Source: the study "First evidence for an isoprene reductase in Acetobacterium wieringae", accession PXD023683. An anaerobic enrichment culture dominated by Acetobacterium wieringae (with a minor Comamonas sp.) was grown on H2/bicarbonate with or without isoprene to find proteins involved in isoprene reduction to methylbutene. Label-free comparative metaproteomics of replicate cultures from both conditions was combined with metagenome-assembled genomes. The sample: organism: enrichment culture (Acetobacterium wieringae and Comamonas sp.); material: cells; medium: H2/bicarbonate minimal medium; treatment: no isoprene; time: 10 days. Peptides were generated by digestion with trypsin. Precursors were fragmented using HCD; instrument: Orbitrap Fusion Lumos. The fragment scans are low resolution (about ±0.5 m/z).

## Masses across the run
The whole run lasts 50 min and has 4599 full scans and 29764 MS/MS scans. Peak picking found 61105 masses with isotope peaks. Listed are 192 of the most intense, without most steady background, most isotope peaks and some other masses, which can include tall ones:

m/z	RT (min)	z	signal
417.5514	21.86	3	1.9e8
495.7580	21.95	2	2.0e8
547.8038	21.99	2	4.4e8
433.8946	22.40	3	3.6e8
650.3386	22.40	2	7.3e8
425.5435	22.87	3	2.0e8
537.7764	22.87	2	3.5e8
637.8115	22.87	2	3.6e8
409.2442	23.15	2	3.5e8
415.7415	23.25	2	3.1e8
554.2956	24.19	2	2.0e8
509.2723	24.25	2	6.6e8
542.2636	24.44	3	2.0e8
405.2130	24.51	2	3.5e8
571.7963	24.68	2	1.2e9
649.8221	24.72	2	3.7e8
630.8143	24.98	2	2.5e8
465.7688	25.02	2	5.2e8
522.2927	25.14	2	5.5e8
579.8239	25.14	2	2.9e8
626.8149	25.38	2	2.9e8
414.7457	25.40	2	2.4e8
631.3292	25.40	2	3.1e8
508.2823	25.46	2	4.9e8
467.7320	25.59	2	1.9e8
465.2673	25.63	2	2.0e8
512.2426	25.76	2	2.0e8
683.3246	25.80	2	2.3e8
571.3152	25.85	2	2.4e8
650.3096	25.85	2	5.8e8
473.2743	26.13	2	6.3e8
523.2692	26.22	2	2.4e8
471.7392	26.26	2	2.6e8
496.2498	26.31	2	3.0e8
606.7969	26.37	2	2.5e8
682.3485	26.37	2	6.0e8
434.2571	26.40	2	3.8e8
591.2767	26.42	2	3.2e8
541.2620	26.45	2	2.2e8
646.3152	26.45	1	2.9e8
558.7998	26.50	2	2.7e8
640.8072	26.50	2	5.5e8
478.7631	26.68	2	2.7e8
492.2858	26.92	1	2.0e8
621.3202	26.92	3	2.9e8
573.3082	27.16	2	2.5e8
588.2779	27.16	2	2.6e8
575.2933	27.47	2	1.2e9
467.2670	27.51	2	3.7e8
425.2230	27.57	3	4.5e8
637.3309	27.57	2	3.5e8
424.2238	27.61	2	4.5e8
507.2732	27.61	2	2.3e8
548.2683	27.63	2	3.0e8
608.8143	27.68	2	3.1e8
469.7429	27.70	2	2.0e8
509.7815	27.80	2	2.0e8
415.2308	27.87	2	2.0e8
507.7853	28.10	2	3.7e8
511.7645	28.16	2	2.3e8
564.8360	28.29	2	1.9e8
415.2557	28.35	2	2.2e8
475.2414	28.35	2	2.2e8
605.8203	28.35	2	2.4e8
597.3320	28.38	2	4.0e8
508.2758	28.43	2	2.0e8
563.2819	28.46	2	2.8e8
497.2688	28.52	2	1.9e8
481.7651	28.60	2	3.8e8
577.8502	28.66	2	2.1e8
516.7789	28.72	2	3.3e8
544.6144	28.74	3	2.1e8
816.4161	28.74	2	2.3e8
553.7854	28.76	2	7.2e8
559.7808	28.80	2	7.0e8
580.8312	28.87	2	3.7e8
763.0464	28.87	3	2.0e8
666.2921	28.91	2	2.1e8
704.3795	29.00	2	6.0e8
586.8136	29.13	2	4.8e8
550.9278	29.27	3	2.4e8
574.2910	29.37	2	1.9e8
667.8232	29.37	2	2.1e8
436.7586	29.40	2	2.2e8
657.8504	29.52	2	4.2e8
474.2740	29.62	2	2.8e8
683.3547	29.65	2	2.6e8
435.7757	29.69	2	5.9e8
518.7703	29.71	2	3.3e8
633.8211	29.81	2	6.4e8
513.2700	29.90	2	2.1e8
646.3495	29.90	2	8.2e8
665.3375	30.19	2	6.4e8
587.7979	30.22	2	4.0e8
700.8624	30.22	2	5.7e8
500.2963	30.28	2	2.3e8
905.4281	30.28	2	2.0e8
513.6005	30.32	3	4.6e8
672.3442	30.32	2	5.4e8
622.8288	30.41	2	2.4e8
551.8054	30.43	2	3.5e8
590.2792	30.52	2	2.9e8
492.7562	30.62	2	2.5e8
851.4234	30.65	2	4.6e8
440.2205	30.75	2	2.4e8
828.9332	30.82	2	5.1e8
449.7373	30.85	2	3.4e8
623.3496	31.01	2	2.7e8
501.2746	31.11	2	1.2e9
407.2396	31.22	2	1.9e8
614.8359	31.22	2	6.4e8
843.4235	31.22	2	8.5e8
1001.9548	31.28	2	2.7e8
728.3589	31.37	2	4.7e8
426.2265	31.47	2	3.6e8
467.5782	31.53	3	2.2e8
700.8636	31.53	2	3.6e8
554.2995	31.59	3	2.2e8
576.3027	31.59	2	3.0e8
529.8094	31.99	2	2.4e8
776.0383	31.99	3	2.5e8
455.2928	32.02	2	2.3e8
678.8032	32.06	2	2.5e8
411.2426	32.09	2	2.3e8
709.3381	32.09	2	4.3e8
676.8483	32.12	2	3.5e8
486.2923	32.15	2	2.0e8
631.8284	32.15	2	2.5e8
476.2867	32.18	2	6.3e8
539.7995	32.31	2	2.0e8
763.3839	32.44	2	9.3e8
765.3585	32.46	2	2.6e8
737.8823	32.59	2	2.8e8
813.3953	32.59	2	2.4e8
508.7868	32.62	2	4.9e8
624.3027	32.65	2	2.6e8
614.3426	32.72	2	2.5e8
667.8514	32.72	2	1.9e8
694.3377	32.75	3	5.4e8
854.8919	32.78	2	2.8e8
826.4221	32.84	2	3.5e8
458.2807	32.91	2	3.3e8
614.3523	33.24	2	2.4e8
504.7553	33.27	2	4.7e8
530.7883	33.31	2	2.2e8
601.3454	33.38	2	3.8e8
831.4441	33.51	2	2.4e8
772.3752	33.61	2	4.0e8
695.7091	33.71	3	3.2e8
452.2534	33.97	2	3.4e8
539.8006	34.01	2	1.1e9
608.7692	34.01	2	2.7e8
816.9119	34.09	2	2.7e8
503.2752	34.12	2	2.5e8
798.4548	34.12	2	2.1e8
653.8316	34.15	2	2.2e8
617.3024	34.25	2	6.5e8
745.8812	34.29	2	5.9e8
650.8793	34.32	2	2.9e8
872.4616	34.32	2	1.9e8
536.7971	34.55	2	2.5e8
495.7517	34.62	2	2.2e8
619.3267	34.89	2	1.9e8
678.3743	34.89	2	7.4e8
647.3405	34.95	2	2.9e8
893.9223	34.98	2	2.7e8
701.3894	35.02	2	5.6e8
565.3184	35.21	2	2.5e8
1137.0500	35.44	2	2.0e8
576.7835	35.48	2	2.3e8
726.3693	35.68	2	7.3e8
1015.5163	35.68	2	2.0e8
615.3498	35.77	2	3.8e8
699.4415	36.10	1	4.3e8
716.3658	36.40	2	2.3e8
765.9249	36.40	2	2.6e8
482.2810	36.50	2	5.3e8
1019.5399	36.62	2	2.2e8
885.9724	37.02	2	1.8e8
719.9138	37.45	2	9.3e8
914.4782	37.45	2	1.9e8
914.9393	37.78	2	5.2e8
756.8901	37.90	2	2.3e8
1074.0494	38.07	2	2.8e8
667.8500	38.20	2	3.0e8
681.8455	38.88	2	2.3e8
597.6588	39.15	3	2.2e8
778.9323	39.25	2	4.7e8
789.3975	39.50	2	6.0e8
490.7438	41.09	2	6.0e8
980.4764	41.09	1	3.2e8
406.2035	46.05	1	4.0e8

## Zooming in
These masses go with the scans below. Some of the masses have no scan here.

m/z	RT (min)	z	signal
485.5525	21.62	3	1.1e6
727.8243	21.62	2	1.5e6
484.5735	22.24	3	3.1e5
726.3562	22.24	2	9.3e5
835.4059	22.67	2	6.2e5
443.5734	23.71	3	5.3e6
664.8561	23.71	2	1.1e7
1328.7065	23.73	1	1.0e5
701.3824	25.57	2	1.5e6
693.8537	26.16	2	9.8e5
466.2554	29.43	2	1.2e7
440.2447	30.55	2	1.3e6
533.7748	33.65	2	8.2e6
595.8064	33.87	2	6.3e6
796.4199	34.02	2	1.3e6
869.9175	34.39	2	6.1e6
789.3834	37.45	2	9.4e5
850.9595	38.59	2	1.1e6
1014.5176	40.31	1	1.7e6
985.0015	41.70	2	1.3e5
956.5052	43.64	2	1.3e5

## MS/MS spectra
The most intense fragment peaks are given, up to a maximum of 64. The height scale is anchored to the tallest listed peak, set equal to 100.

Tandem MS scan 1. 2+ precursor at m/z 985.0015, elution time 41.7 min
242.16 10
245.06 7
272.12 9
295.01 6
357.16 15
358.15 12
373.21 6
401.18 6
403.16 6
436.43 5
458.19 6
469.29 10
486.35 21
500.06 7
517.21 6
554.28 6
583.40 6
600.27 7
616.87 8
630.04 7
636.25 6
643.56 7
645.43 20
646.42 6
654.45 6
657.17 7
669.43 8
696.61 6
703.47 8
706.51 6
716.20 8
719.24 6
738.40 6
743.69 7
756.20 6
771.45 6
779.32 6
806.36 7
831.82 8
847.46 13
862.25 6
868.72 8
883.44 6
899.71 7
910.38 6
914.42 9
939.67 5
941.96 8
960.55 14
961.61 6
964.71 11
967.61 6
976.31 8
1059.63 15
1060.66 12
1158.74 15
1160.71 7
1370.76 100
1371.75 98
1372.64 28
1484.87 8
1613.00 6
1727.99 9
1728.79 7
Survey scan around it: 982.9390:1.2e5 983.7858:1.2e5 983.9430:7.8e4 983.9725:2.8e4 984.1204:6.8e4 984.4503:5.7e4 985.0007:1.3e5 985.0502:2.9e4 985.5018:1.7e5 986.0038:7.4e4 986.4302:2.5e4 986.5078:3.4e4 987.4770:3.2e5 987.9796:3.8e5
Matched peaks: y2 +PR = 272.12, y3 +M = 403.16, y5 +IE = 645.43, y7 +SD = 847.46, y8 +L = 960.55, y9 +V = 1059.63, y10 +V = 1158.74, y12 +PD = 1370.76, y14 +EL = 1613.00, y15 +D = 1727.99, b2 +LQ = 242.16, b3 +D = 357.16, b4 +E = 486.35, b6 +LP = 696.61, b8 +DV = 910.38, b4-NH3 = 469.29, a4 = 458.19, y5 13C = 646.42, y8 13C = 961.61, y9 13C = 1060.66, y12 13C = 1371.75
Putative IDs:
1) LQDELPDVVLSDIEMPR | 99%

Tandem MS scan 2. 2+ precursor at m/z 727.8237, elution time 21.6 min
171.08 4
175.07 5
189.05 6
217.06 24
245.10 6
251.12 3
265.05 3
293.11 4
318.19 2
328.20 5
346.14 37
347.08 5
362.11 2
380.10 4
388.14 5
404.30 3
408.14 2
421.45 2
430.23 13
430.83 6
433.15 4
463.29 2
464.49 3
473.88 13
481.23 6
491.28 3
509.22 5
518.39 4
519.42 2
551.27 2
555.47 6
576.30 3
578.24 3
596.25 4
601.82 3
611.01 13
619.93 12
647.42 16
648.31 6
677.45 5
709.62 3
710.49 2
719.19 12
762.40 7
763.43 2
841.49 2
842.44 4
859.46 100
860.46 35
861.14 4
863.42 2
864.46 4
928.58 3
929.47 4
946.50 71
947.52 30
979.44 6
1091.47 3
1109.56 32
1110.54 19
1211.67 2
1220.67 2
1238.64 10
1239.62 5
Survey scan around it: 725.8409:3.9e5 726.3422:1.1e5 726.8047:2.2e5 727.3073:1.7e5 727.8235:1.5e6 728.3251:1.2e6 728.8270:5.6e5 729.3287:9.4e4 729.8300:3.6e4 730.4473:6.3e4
Matched peaks: y1 +R = 175.07, y3 +TK = 404.30, y4 +N = 518.39, y5 +E = 647.42, y6 +D = 762.40, y7 +P = 859.46, y7++ = 430.23, y8 +S = 946.50, y8++ = 473.88, y9 +Y = 1109.56, y9++ = 555.47, y10 +E = 1238.64, y10++ = 619.93, y11++ +D = 677.45, b2 +TD = 217.06, b3 +E = 346.14, b4 +Y = 509.22, b5 +S = 596.25, y7-H2O = 841.49, y7-NH3 = 842.44, y8-NH3 = 929.47, y9-H2O = 1091.47, y10-H2O = 1220.67, y10-H2O++ = 611.01, b3-H2O = 328.20, b4-H2O = 491.28, b5-H2O = 578.24, a2 = 189.05, a3 = 318.19, a4 = 481.23, precursor-H2O++ = 719.19, y5 13C = 648.31, y6 13C = 763.43, y7 13C = 860.46, y8 13C = 947.52, y9 13C = 1110.54, y10 13C = 1239.62
Putative IDs:
1) TDEYSPDENTKR | 99%

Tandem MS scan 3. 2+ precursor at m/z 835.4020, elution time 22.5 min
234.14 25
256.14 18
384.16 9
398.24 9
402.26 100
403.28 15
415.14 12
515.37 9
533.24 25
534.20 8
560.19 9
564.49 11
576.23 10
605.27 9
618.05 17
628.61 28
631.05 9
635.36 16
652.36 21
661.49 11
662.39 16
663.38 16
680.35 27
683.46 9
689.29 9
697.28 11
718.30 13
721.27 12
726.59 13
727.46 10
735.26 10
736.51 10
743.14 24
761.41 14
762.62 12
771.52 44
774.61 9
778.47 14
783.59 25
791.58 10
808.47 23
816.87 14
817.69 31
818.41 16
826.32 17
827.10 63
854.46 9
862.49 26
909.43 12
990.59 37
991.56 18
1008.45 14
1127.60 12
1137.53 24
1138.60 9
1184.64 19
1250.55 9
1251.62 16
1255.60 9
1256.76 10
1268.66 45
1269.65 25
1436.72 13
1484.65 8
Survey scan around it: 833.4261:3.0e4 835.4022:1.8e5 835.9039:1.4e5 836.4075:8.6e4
Matched peaks: y2 +SK = 234.14, y4 +PA = 402.26, y5 +M = 533.24, y6 +E = 662.39, y7 +V = 761.41, y8 +T = 862.49, y9 +K = 990.59, y10 +H = 1127.60, y10++ = 564.49, y11 +G = 1184.64, y12 +A = 1255.60, y12++ = 628.61, y14 +ND = 1484.65, y14++ = 743.14, y15++ +A = 778.47, b4 = 415.14, b7 +AGH = 680.35, b8 +K = 808.47, b9 +T = 909.43, b10 +V = 1008.45, b11 +E = 1137.53, b12 +M = 1268.66, b14 +PA = 1436.72, b4-NH3 = 398.24, b12-H2O = 1250.55, b12-NH3 = 1251.62, a7 = 652.36, a6 or y5-H2O = 515.37, precursor-H2O++ = 826.32, y4 13C = 403.28, y5 13C = 534.20, b11 13C = 1138.60, b12 13C = 1269.65
Putative IDs:
1) NANDAGHKTVEMPASK | 99%

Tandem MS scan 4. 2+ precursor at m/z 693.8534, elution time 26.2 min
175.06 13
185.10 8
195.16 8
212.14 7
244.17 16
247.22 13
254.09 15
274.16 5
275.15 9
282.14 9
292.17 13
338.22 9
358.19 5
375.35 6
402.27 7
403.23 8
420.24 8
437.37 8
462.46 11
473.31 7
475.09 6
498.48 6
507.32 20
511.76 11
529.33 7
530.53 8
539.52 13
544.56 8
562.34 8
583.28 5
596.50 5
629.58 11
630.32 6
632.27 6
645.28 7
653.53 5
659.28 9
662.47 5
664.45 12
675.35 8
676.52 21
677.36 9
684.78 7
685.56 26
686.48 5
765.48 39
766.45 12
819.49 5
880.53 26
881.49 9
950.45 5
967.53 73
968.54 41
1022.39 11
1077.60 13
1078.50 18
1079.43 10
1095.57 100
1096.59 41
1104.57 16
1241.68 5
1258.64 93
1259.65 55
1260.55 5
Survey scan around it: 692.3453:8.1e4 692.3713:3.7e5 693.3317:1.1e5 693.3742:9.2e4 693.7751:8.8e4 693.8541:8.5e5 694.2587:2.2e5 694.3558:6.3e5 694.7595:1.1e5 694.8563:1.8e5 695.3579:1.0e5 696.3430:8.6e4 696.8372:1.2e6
Matched peaks: y1 +R = 175.06, y2 +Y = 338.22, y3 +V = 437.37, y5 +NL = 664.45, y6 +T = 765.48, y7 +D = 880.53, y8 +S = 967.53, y9 +Q = 1095.57, y10 +Y = 1258.64, b2 +KY = 292.17, b3 +Q = 420.24, b4 +S = 507.32, y9-H2O = 1077.60, y9-NH3 = 1078.50, y9-H2O++ = 539.52, y10-NH3 = 1241.68, b2-H2O = 274.16, b2-NH3 = 275.15, b3-H2O = 402.27, b3-NH3 = 403.23, b7-H2O = 819.49, y6 13C = 766.45, y7 13C = 881.49, y8 13C = 968.54, y9-NH3 13C = 1079.43, y9 13C = 1096.59, y10 13C = 1259.65
Putative IDs:
1) KYQSDTNLVYR | 99%

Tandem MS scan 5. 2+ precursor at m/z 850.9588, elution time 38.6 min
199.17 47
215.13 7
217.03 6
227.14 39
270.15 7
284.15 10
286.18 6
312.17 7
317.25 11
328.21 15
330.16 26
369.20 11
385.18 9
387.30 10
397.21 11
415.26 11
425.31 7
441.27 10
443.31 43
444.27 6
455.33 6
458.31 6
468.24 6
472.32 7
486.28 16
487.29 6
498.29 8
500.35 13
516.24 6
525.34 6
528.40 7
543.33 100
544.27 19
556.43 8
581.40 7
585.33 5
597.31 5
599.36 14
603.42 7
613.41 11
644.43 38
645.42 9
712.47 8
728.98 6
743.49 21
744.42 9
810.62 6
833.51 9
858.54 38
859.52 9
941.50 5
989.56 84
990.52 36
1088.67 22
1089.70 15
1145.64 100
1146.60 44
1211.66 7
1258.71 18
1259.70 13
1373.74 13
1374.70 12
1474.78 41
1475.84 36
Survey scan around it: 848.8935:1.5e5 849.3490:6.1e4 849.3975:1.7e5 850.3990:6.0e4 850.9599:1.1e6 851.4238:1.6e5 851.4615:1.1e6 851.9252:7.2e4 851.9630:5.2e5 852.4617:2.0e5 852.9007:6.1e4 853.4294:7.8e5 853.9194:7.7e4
Matched peaks: y3 +GLK = 317.25, y5 +PE = 543.33, y6 +T = 644.43, y7 +V = 743.49, y8 +D = 858.54, y9 +M = 989.56, y10 +V = 1088.67, y11 +G = 1145.64, y12 +L = 1258.71, y13 +D = 1373.74, y14 +T = 1474.78, b2 +II = 227.14, b3 +T = 328.21, b4 +D = 443.31, b5 +L = 556.43, b6 +G = 613.41, b7 +V = 712.47, y5-H2O = 525.34, y9-H2O++ = 486.28, y14-H2O++ = 728.98, b4-H2O = 425.31, b9-NH3 = 941.50, a2 = 199.17, a4 = 415.26, a5 = 528.40, a6 = 585.33, b4 13C = 444.27, y5 13C = 544.27, y6 13C = 645.42, y7 13C = 744.42, y8 13C = 859.52, y9 13C = 990.52, y10 13C = 1089.70, y11 13C = 1146.60, y12 13C = 1259.70, y13 13C = 1374.70, y14 13C = 1475.84
Putative IDs:
1) IITDLGVMDVTPEGLK | 99%

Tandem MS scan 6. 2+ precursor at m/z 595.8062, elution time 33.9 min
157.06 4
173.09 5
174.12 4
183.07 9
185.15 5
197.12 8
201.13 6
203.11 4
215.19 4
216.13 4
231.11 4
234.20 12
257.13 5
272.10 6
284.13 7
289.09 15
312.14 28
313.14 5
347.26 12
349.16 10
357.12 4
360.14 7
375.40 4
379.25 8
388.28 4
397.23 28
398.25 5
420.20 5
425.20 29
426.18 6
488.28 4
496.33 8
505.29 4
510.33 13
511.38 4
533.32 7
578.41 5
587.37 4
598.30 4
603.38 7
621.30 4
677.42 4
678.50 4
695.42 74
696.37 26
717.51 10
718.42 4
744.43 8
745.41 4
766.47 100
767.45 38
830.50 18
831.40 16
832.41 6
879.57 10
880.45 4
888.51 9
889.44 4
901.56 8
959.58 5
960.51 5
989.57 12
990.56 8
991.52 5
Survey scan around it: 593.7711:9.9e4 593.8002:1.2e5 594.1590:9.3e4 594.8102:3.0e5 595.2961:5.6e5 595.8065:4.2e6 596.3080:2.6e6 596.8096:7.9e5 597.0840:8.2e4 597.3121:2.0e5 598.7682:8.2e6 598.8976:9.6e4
Matched peaks: y2 +SK = 234.20, y3 +L = 347.26, y4 +Y = 510.33, y6 +GQ = 695.42, y7 +A = 766.47, y8 +I = 879.57, b2 +[Gln->pyro-Glu]-QA = 183.07, b3 +E = 312.14, b4 +I = 425.20, b5 +A = 496.33, y2-H2O = 216.13, y5-NH3 = 621.30, y6-H2O = 677.42, a3 = 284.13, a4 = 397.23, b4 13C = 426.18, y4 13C = 511.38, y6 13C = 696.37, y7 13C = 767.45, y8 13C = 880.45
Putative IDs:
1) [Gln->pyro-Glu]-QAEIAGQYLSK | 99%

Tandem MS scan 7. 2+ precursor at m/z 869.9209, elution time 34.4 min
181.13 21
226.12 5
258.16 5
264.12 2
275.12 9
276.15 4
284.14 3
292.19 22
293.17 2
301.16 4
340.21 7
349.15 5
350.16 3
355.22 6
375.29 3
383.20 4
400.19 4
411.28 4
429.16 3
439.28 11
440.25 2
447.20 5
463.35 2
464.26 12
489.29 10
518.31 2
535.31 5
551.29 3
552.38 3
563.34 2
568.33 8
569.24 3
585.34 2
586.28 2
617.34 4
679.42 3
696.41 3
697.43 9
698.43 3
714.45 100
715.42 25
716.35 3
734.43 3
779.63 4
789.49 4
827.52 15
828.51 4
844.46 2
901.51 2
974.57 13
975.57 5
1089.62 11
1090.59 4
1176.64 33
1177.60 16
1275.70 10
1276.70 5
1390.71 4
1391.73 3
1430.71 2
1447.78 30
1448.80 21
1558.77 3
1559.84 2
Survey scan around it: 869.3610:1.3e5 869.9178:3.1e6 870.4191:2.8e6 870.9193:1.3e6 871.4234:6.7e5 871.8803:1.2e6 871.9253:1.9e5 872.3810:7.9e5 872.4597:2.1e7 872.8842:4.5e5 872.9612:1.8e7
Matched peaks: y3 +VEK = 375.29, y4 +N = 489.29, y5 +Q = 617.34, y6 +P = 714.45, y7 +L = 827.52, y8 +F = 974.57, y9 +D = 1089.62, y10 +S = 1176.64, y11 +V = 1275.70, y12 +D = 1390.71, y13 +G = 1447.78, b2 +YQ = 292.19, b3 +G = 349.15, b4 +D = 464.26, b5 +V = 563.34, y2-H2O = 258.16, y6-H2O = 696.41, y6-NH3 = 697.43, y13-NH3 = 1430.71, y14-NH3 = 1558.77, b2-NH3 = 275.12, b4-NH3 = 447.20, a2 = 264.12, a5 = 535.31, y6-NH3 13C = 698.43, y6 13C = 715.42, y7 13C = 828.51, y8 13C = 975.57, y9 13C = 1090.59, y10 13C = 1177.60, y11 13C = 1276.70, y12 13C = 1391.73, y13 13C = 1448.80, y14-NH3 13C = 1559.84
Putative IDs:
1) YQGDVSDFLPQNVEK | 99%

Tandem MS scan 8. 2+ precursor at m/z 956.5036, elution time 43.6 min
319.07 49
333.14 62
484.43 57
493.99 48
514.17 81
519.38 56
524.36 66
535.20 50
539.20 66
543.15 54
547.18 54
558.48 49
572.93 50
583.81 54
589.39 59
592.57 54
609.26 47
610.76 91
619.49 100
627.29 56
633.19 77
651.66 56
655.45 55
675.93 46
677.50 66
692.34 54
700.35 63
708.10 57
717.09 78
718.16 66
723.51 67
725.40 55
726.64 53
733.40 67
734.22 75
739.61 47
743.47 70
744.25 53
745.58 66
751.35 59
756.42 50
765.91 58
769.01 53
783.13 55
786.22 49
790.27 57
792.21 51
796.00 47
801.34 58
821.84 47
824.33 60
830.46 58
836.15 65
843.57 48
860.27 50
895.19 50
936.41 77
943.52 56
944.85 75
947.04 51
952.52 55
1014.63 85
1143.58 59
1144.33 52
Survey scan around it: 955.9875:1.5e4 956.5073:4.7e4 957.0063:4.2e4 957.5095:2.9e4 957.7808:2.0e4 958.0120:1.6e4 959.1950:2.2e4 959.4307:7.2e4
Matched peaks: y3 +N[Deamidated]GK = 319.07, y6 +AAQ = 589.39, y8 +IQ = 830.46, y9 +L = 943.52, y10 +A = 1014.63, y11 +E = 1143.58, b6 = 543.15
Putative IDs:
1) VSGDSPIIEALIQAAQN[Deamidated]GK | 50%

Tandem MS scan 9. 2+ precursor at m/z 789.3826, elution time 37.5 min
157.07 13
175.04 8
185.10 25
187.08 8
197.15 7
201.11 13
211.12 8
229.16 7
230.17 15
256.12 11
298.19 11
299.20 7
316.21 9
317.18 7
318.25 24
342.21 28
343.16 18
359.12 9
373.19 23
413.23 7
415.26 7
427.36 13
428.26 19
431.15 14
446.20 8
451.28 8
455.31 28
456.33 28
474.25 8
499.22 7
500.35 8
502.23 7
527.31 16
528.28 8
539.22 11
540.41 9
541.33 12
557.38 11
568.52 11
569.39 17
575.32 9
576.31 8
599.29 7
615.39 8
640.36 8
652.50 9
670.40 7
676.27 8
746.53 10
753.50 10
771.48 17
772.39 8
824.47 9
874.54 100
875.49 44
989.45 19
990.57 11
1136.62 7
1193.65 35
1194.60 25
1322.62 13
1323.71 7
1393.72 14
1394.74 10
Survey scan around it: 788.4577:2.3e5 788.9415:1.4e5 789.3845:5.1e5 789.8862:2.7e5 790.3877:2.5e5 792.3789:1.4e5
Matched peaks: y1 +R = 175.04, y3 +LY = 451.28, y6 +PYY = 874.54, y7 +D = 989.45, y8 +F = 1136.62, y9 +G = 1193.65, y10 +E = 1322.62, y11 +A = 1393.72, b2 +LA = 185.10, b3 +A = 256.12, y1-H2O or a2 = 157.07, y6 13C = 875.49, y7 13C = 990.57, y9 13C = 1194.60, y10 13C = 1323.71, y11 13C = 1394.74
Putative IDs:
1) LAAEGFDPYYLYR | 95%

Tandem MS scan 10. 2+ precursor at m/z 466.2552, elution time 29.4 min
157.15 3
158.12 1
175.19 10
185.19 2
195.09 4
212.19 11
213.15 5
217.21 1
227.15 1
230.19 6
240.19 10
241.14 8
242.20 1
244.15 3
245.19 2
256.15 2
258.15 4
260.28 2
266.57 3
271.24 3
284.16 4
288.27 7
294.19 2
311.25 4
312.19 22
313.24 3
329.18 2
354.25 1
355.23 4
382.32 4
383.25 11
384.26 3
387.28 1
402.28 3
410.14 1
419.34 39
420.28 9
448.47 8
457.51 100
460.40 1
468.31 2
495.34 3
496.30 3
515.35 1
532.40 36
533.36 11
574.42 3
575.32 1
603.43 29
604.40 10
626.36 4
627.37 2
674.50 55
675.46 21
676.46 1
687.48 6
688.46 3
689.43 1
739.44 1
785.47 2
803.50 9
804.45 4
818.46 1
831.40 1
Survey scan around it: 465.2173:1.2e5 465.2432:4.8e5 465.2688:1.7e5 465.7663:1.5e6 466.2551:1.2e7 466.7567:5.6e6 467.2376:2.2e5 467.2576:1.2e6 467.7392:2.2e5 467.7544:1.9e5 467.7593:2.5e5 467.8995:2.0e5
Matched peaks: y1 +R = 175.19, y2 +I = 288.27, y3 +M = 419.34, y4 +I = 532.40, y5 +A = 603.43, y6 +A = 674.50, y7 +E = 803.50, b2 +QE = 258.15, b3 +A = 329.18, y1-H2O = 157.15, y2-NH3 = 271.24, b2-H2O = 240.19, b3-H2O = 311.25, b3-NH3 = 312.19, b4-H2O = 382.32, b4-NH3 = 383.25, b5-H2O = 495.34, b6-H2O = 626.36, a2 = 230.19, precursor-H2O++ = 457.51, b4-NH3 13C = 384.26, y3 13C = 420.28, y4 13C = 533.36, y5 13C = 604.40, y6 13C = 675.46, y7 13C = 804.45
Putative IDs:
1) QEAAIMIR | 99%

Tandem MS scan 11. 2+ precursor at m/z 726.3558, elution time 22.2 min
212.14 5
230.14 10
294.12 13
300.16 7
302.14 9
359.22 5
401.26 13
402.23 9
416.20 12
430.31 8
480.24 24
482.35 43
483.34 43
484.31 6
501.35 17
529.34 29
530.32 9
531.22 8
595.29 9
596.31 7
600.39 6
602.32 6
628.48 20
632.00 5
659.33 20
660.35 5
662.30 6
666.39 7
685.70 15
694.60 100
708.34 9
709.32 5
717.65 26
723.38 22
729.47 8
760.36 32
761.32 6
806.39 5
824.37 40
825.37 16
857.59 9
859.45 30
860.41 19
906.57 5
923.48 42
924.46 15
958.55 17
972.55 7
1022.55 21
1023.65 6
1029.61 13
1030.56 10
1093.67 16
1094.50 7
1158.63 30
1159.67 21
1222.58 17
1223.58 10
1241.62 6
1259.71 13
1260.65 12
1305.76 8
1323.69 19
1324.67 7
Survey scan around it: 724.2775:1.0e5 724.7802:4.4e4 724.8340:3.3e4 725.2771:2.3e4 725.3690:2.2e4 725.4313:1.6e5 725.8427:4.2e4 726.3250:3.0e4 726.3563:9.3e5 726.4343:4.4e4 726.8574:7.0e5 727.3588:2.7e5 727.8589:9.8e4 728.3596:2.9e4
Matched peaks: y2 +M[Oxidation]K = 294.12, y4 +GE = 480.24, y5 +D = 595.29, y6 +A = 666.39, y7 +G = 723.38, y8 +T = 824.37, y9 +V = 923.48, y10 +V = 1022.55, y11 +A = 1093.67, y12 +E = 1222.58, y13 +T = 1323.69, y13++ = 662.30, b2 +KT = 230.14, b3 +E = 359.22, b4 +A = 430.31, b5 +V = 529.34, b6 +V = 628.48, b7 +T = 729.47, b9 +GA = 857.59, b10 +D = 972.55, b11 +G = 1029.61, b12 +E = 1158.63, y8-H2O = 806.39, y9-NH3 = 906.57, b2-H2O = 212.14, a5 = 501.35, a6 = 600.39, precursor-H2O++ = 717.65, b5 13C = 530.32, y8 13C = 825.37, y9 13C = 924.46, y10 13C = 1023.65, b11 13C = 1030.56, y11 13C = 1094.50, b12 13C = 1159.67, y12 13C = 1223.58, y13 13C = 1324.67
Putative IDs:
1) KTEAVVTGADGEM[Oxidation]K | 99%

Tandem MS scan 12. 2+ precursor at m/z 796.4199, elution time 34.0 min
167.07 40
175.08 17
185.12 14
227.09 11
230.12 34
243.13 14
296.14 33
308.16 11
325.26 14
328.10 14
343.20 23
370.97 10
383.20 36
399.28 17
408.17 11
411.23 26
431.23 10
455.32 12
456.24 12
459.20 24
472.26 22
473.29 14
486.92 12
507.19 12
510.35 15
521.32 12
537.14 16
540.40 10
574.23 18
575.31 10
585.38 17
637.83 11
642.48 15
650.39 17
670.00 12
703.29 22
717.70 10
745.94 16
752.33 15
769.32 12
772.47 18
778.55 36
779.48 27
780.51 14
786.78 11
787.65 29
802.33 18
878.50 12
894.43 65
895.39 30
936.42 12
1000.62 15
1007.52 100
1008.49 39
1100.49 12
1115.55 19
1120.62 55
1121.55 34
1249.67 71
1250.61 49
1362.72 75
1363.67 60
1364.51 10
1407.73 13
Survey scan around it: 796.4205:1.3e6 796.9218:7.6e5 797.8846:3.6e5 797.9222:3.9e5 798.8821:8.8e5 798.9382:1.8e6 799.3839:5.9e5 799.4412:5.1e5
Matched peaks: y1 +R = 175.08, y4 +FQA = 521.32, y5 +E = 650.39, y7 +DE = 894.43, y8 +L = 1007.52, y9 +I = 1120.62, y10 +E = 1249.67, y11 +L = 1362.72, y12++ +K = 745.94, b2 +TK = 230.12, b3 +L = 343.20, b4 +E = 472.26, b5 +I = 585.38, b3-H2O = 325.26, b4-NH3 = 455.32, precursor-H2O++ = 787.65, y7 13C = 895.39, y8 13C = 1008.49, y9 13C = 1121.55, y10 13C = 1250.61, y11 13C = 1363.67
Putative IDs:
1) TKLEILDEEFQAR | 99%

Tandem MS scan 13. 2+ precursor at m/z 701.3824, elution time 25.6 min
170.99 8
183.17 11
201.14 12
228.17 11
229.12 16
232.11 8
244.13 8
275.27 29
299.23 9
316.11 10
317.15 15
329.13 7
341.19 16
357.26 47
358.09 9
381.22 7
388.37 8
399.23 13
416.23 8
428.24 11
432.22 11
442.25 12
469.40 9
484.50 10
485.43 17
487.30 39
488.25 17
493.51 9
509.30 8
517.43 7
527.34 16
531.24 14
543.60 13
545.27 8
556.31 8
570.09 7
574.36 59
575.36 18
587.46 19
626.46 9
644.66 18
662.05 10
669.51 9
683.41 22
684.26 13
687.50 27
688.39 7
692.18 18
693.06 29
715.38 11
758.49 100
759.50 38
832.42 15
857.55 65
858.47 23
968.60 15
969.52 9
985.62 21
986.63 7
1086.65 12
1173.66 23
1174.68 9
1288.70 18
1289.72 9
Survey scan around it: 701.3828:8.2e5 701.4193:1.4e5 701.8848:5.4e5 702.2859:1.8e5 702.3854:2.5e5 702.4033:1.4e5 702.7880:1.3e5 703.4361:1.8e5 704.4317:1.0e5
Matched peaks: y2 +KK = 275.27, y4 +PD = 487.30, y5 +S = 574.36, y6 +I = 687.50, y7 +A = 758.49, y8 +V = 857.55, y9 +Q = 985.62, y9++ = 493.51, y10 +T = 1086.65, y11 +S = 1173.66, y11++ = 587.46, y12 +D = 1288.70, b2 +ID = 229.12, b3 +S = 316.11, b5 +TQ = 545.27, b7 +VA = 715.38, y4-H2O = 469.40, y5-H2O = 556.31, y9-NH3 = 968.60, b4-H2O = 399.23, b5-H2O = 527.34, a2 = 201.14, a5 = 517.43, y4 13C = 488.25, y5 13C = 575.36, y6 13C = 688.39, y7 13C = 759.50, y8 13C = 858.47, y9-NH3 13C = 969.52, y9 13C = 986.63, y11 13C = 1174.68, y12 13C = 1289.72
Putative IDs:
1) IDSTQVAISPDKK | 99%

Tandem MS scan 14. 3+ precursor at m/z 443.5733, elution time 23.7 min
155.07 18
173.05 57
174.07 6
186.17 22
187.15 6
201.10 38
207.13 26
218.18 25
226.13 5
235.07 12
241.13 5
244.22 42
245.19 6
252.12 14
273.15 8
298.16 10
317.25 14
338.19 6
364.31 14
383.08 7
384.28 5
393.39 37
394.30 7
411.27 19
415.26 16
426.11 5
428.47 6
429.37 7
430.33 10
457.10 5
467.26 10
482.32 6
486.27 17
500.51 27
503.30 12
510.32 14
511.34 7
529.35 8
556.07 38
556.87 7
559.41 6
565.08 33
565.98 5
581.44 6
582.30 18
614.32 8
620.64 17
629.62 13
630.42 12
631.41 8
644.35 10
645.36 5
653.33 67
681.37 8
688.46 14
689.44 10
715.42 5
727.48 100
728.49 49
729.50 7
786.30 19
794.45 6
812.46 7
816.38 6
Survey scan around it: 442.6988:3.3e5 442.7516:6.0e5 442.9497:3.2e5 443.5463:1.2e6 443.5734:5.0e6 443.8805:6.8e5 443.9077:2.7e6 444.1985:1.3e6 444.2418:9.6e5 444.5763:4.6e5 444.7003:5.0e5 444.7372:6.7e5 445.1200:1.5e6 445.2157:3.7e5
Matched peaks: y2 +AK = 218.18, y3 +V = 317.25, y4 +I = 430.33, y5 +E = 559.41, y7 +PA = 727.48, y7++ = 364.31, y8++ +K = 428.47, y10++ +SG = 500.51, y11++ +E = 565.08, y12++ +E = 629.62, b2 +AE = 201.10, b7-H2O = 681.37, a2 = 173.05, b11++ or y11-H2O++ = 556.07, y7 13C = 728.49
Putative IDs:
1) AEESGKPAEIVAK | 99%

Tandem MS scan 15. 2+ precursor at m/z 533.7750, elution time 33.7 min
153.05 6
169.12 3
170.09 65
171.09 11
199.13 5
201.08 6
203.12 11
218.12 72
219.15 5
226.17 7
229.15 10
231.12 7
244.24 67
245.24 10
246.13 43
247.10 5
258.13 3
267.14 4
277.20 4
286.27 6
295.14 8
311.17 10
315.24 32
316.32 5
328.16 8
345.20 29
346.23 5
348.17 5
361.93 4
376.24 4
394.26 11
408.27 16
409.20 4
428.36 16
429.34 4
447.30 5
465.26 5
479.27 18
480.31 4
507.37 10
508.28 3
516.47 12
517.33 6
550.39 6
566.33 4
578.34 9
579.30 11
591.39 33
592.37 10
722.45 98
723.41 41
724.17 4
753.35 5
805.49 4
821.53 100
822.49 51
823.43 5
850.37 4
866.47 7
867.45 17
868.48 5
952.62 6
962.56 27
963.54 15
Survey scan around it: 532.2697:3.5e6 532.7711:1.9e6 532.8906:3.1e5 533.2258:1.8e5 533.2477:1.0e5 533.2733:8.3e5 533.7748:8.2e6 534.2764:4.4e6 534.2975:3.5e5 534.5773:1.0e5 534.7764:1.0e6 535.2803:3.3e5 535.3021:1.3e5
Matched peaks: y2 +PK = 244.24, y3 +A = 315.24, y4 +L = 428.36, y5 +Y = 591.39, y6 +M = 722.45, y6++ = 361.93, y7 +V = 821.53, y8 +M = 952.62, b2 +NM = 246.13, b3 +V = 345.20, b7 = 823.43, y2-H2O = 226.17, b2-NH3 = 229.15, b3-NH3 = 328.16, b7-H2O = 805.49, a2 = 218.12, y4 13C = 429.34, y5 13C = 592.37, y6 13C = 723.41, y7 13C = 822.49
Putative IDs:
1) NMVMYLAPK | 99%

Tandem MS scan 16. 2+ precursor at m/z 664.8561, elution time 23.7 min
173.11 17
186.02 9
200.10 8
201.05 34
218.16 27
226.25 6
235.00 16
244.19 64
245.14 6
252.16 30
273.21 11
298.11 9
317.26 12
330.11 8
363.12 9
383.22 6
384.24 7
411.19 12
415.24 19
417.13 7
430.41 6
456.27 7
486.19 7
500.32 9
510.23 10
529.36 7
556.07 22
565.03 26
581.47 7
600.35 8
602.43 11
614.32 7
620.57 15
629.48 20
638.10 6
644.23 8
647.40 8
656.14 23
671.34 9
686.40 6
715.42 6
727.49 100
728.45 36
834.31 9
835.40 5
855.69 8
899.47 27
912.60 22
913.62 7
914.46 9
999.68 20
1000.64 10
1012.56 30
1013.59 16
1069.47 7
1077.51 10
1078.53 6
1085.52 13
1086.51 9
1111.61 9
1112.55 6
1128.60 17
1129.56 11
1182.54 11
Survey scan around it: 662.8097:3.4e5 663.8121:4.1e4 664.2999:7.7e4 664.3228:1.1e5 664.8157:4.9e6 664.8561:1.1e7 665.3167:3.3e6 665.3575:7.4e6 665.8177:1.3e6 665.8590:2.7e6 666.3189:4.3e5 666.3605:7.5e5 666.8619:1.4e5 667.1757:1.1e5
Same neutral mass as scan 14, in a different charge state and at about the same time. Shared peaks include that scan's b2, y2, y3, y4, y7, y10++, y11++ and y12++.
Matched peaks: y2 +AK = 218.16, y3 +V = 317.26, y4 +I = 430.41, y7 +PAE = 727.49, y8 +K = 855.69, y9 +G = 912.60, y10 +S = 999.68, y10++ = 500.32, y11 +E = 1128.60, y11++ = 565.03, y12++ +E = 629.48, b2 +AE = 201.05, b3 +E = 330.11, b4 +S = 417.13, b6 +GK = 602.43, b9 +PAE = 899.47, b10 +I = 1012.56, b11 +V = 1111.61, b12 +A = 1182.54, y2-H2O = 200.10, y12-H2O++ = 620.57, b5-H2O = 456.27, a2 = 173.11, a7 = 671.34, precursor-H2O++ = 656.14, y7 13C = 728.45, y9 13C = 913.62, y10 13C = 1000.64, b10 13C = 1013.59, b11 13C = 1112.55, y11 13C = 1129.56
Putative IDs:
1) AEESGKPAEIVAK | 99%

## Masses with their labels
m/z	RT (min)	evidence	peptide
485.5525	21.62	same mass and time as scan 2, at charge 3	TDEYSPDENTKR
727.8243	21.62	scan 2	TDEYSPDENTKR
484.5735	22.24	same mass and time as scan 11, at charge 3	KTEAVVTGADGEM[Oxidation]K
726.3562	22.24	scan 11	KTEAVVTGADGEM[Oxidation]K
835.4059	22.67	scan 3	NANDAGHKTVEMPASK
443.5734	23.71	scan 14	AEESGKPAEIVAK
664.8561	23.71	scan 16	AEESGKPAEIVAK
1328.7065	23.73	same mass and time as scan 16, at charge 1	AEESGKPAEIVAK
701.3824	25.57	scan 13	IDSTQVAISPDKK
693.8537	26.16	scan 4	KYQSDTNLVYR
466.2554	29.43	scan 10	QEAAIMIR
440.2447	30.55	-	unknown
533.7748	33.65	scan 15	NMVMYLAPK
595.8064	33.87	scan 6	[Gln->pyro-Glu]-QAEIAGQYLSK
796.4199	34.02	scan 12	TKLEILDEEFQAR
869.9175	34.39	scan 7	YQGDVSDFLPQNVEK
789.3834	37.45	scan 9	LAAEGFDPYYLYR
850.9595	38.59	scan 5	IITDLGVMDVTPEGLK
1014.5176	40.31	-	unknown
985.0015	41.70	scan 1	LQDELPDVVLSDIEMPR
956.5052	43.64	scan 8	VSGDSPIIEALIQAAQN[Deamidated]GK (uncertain)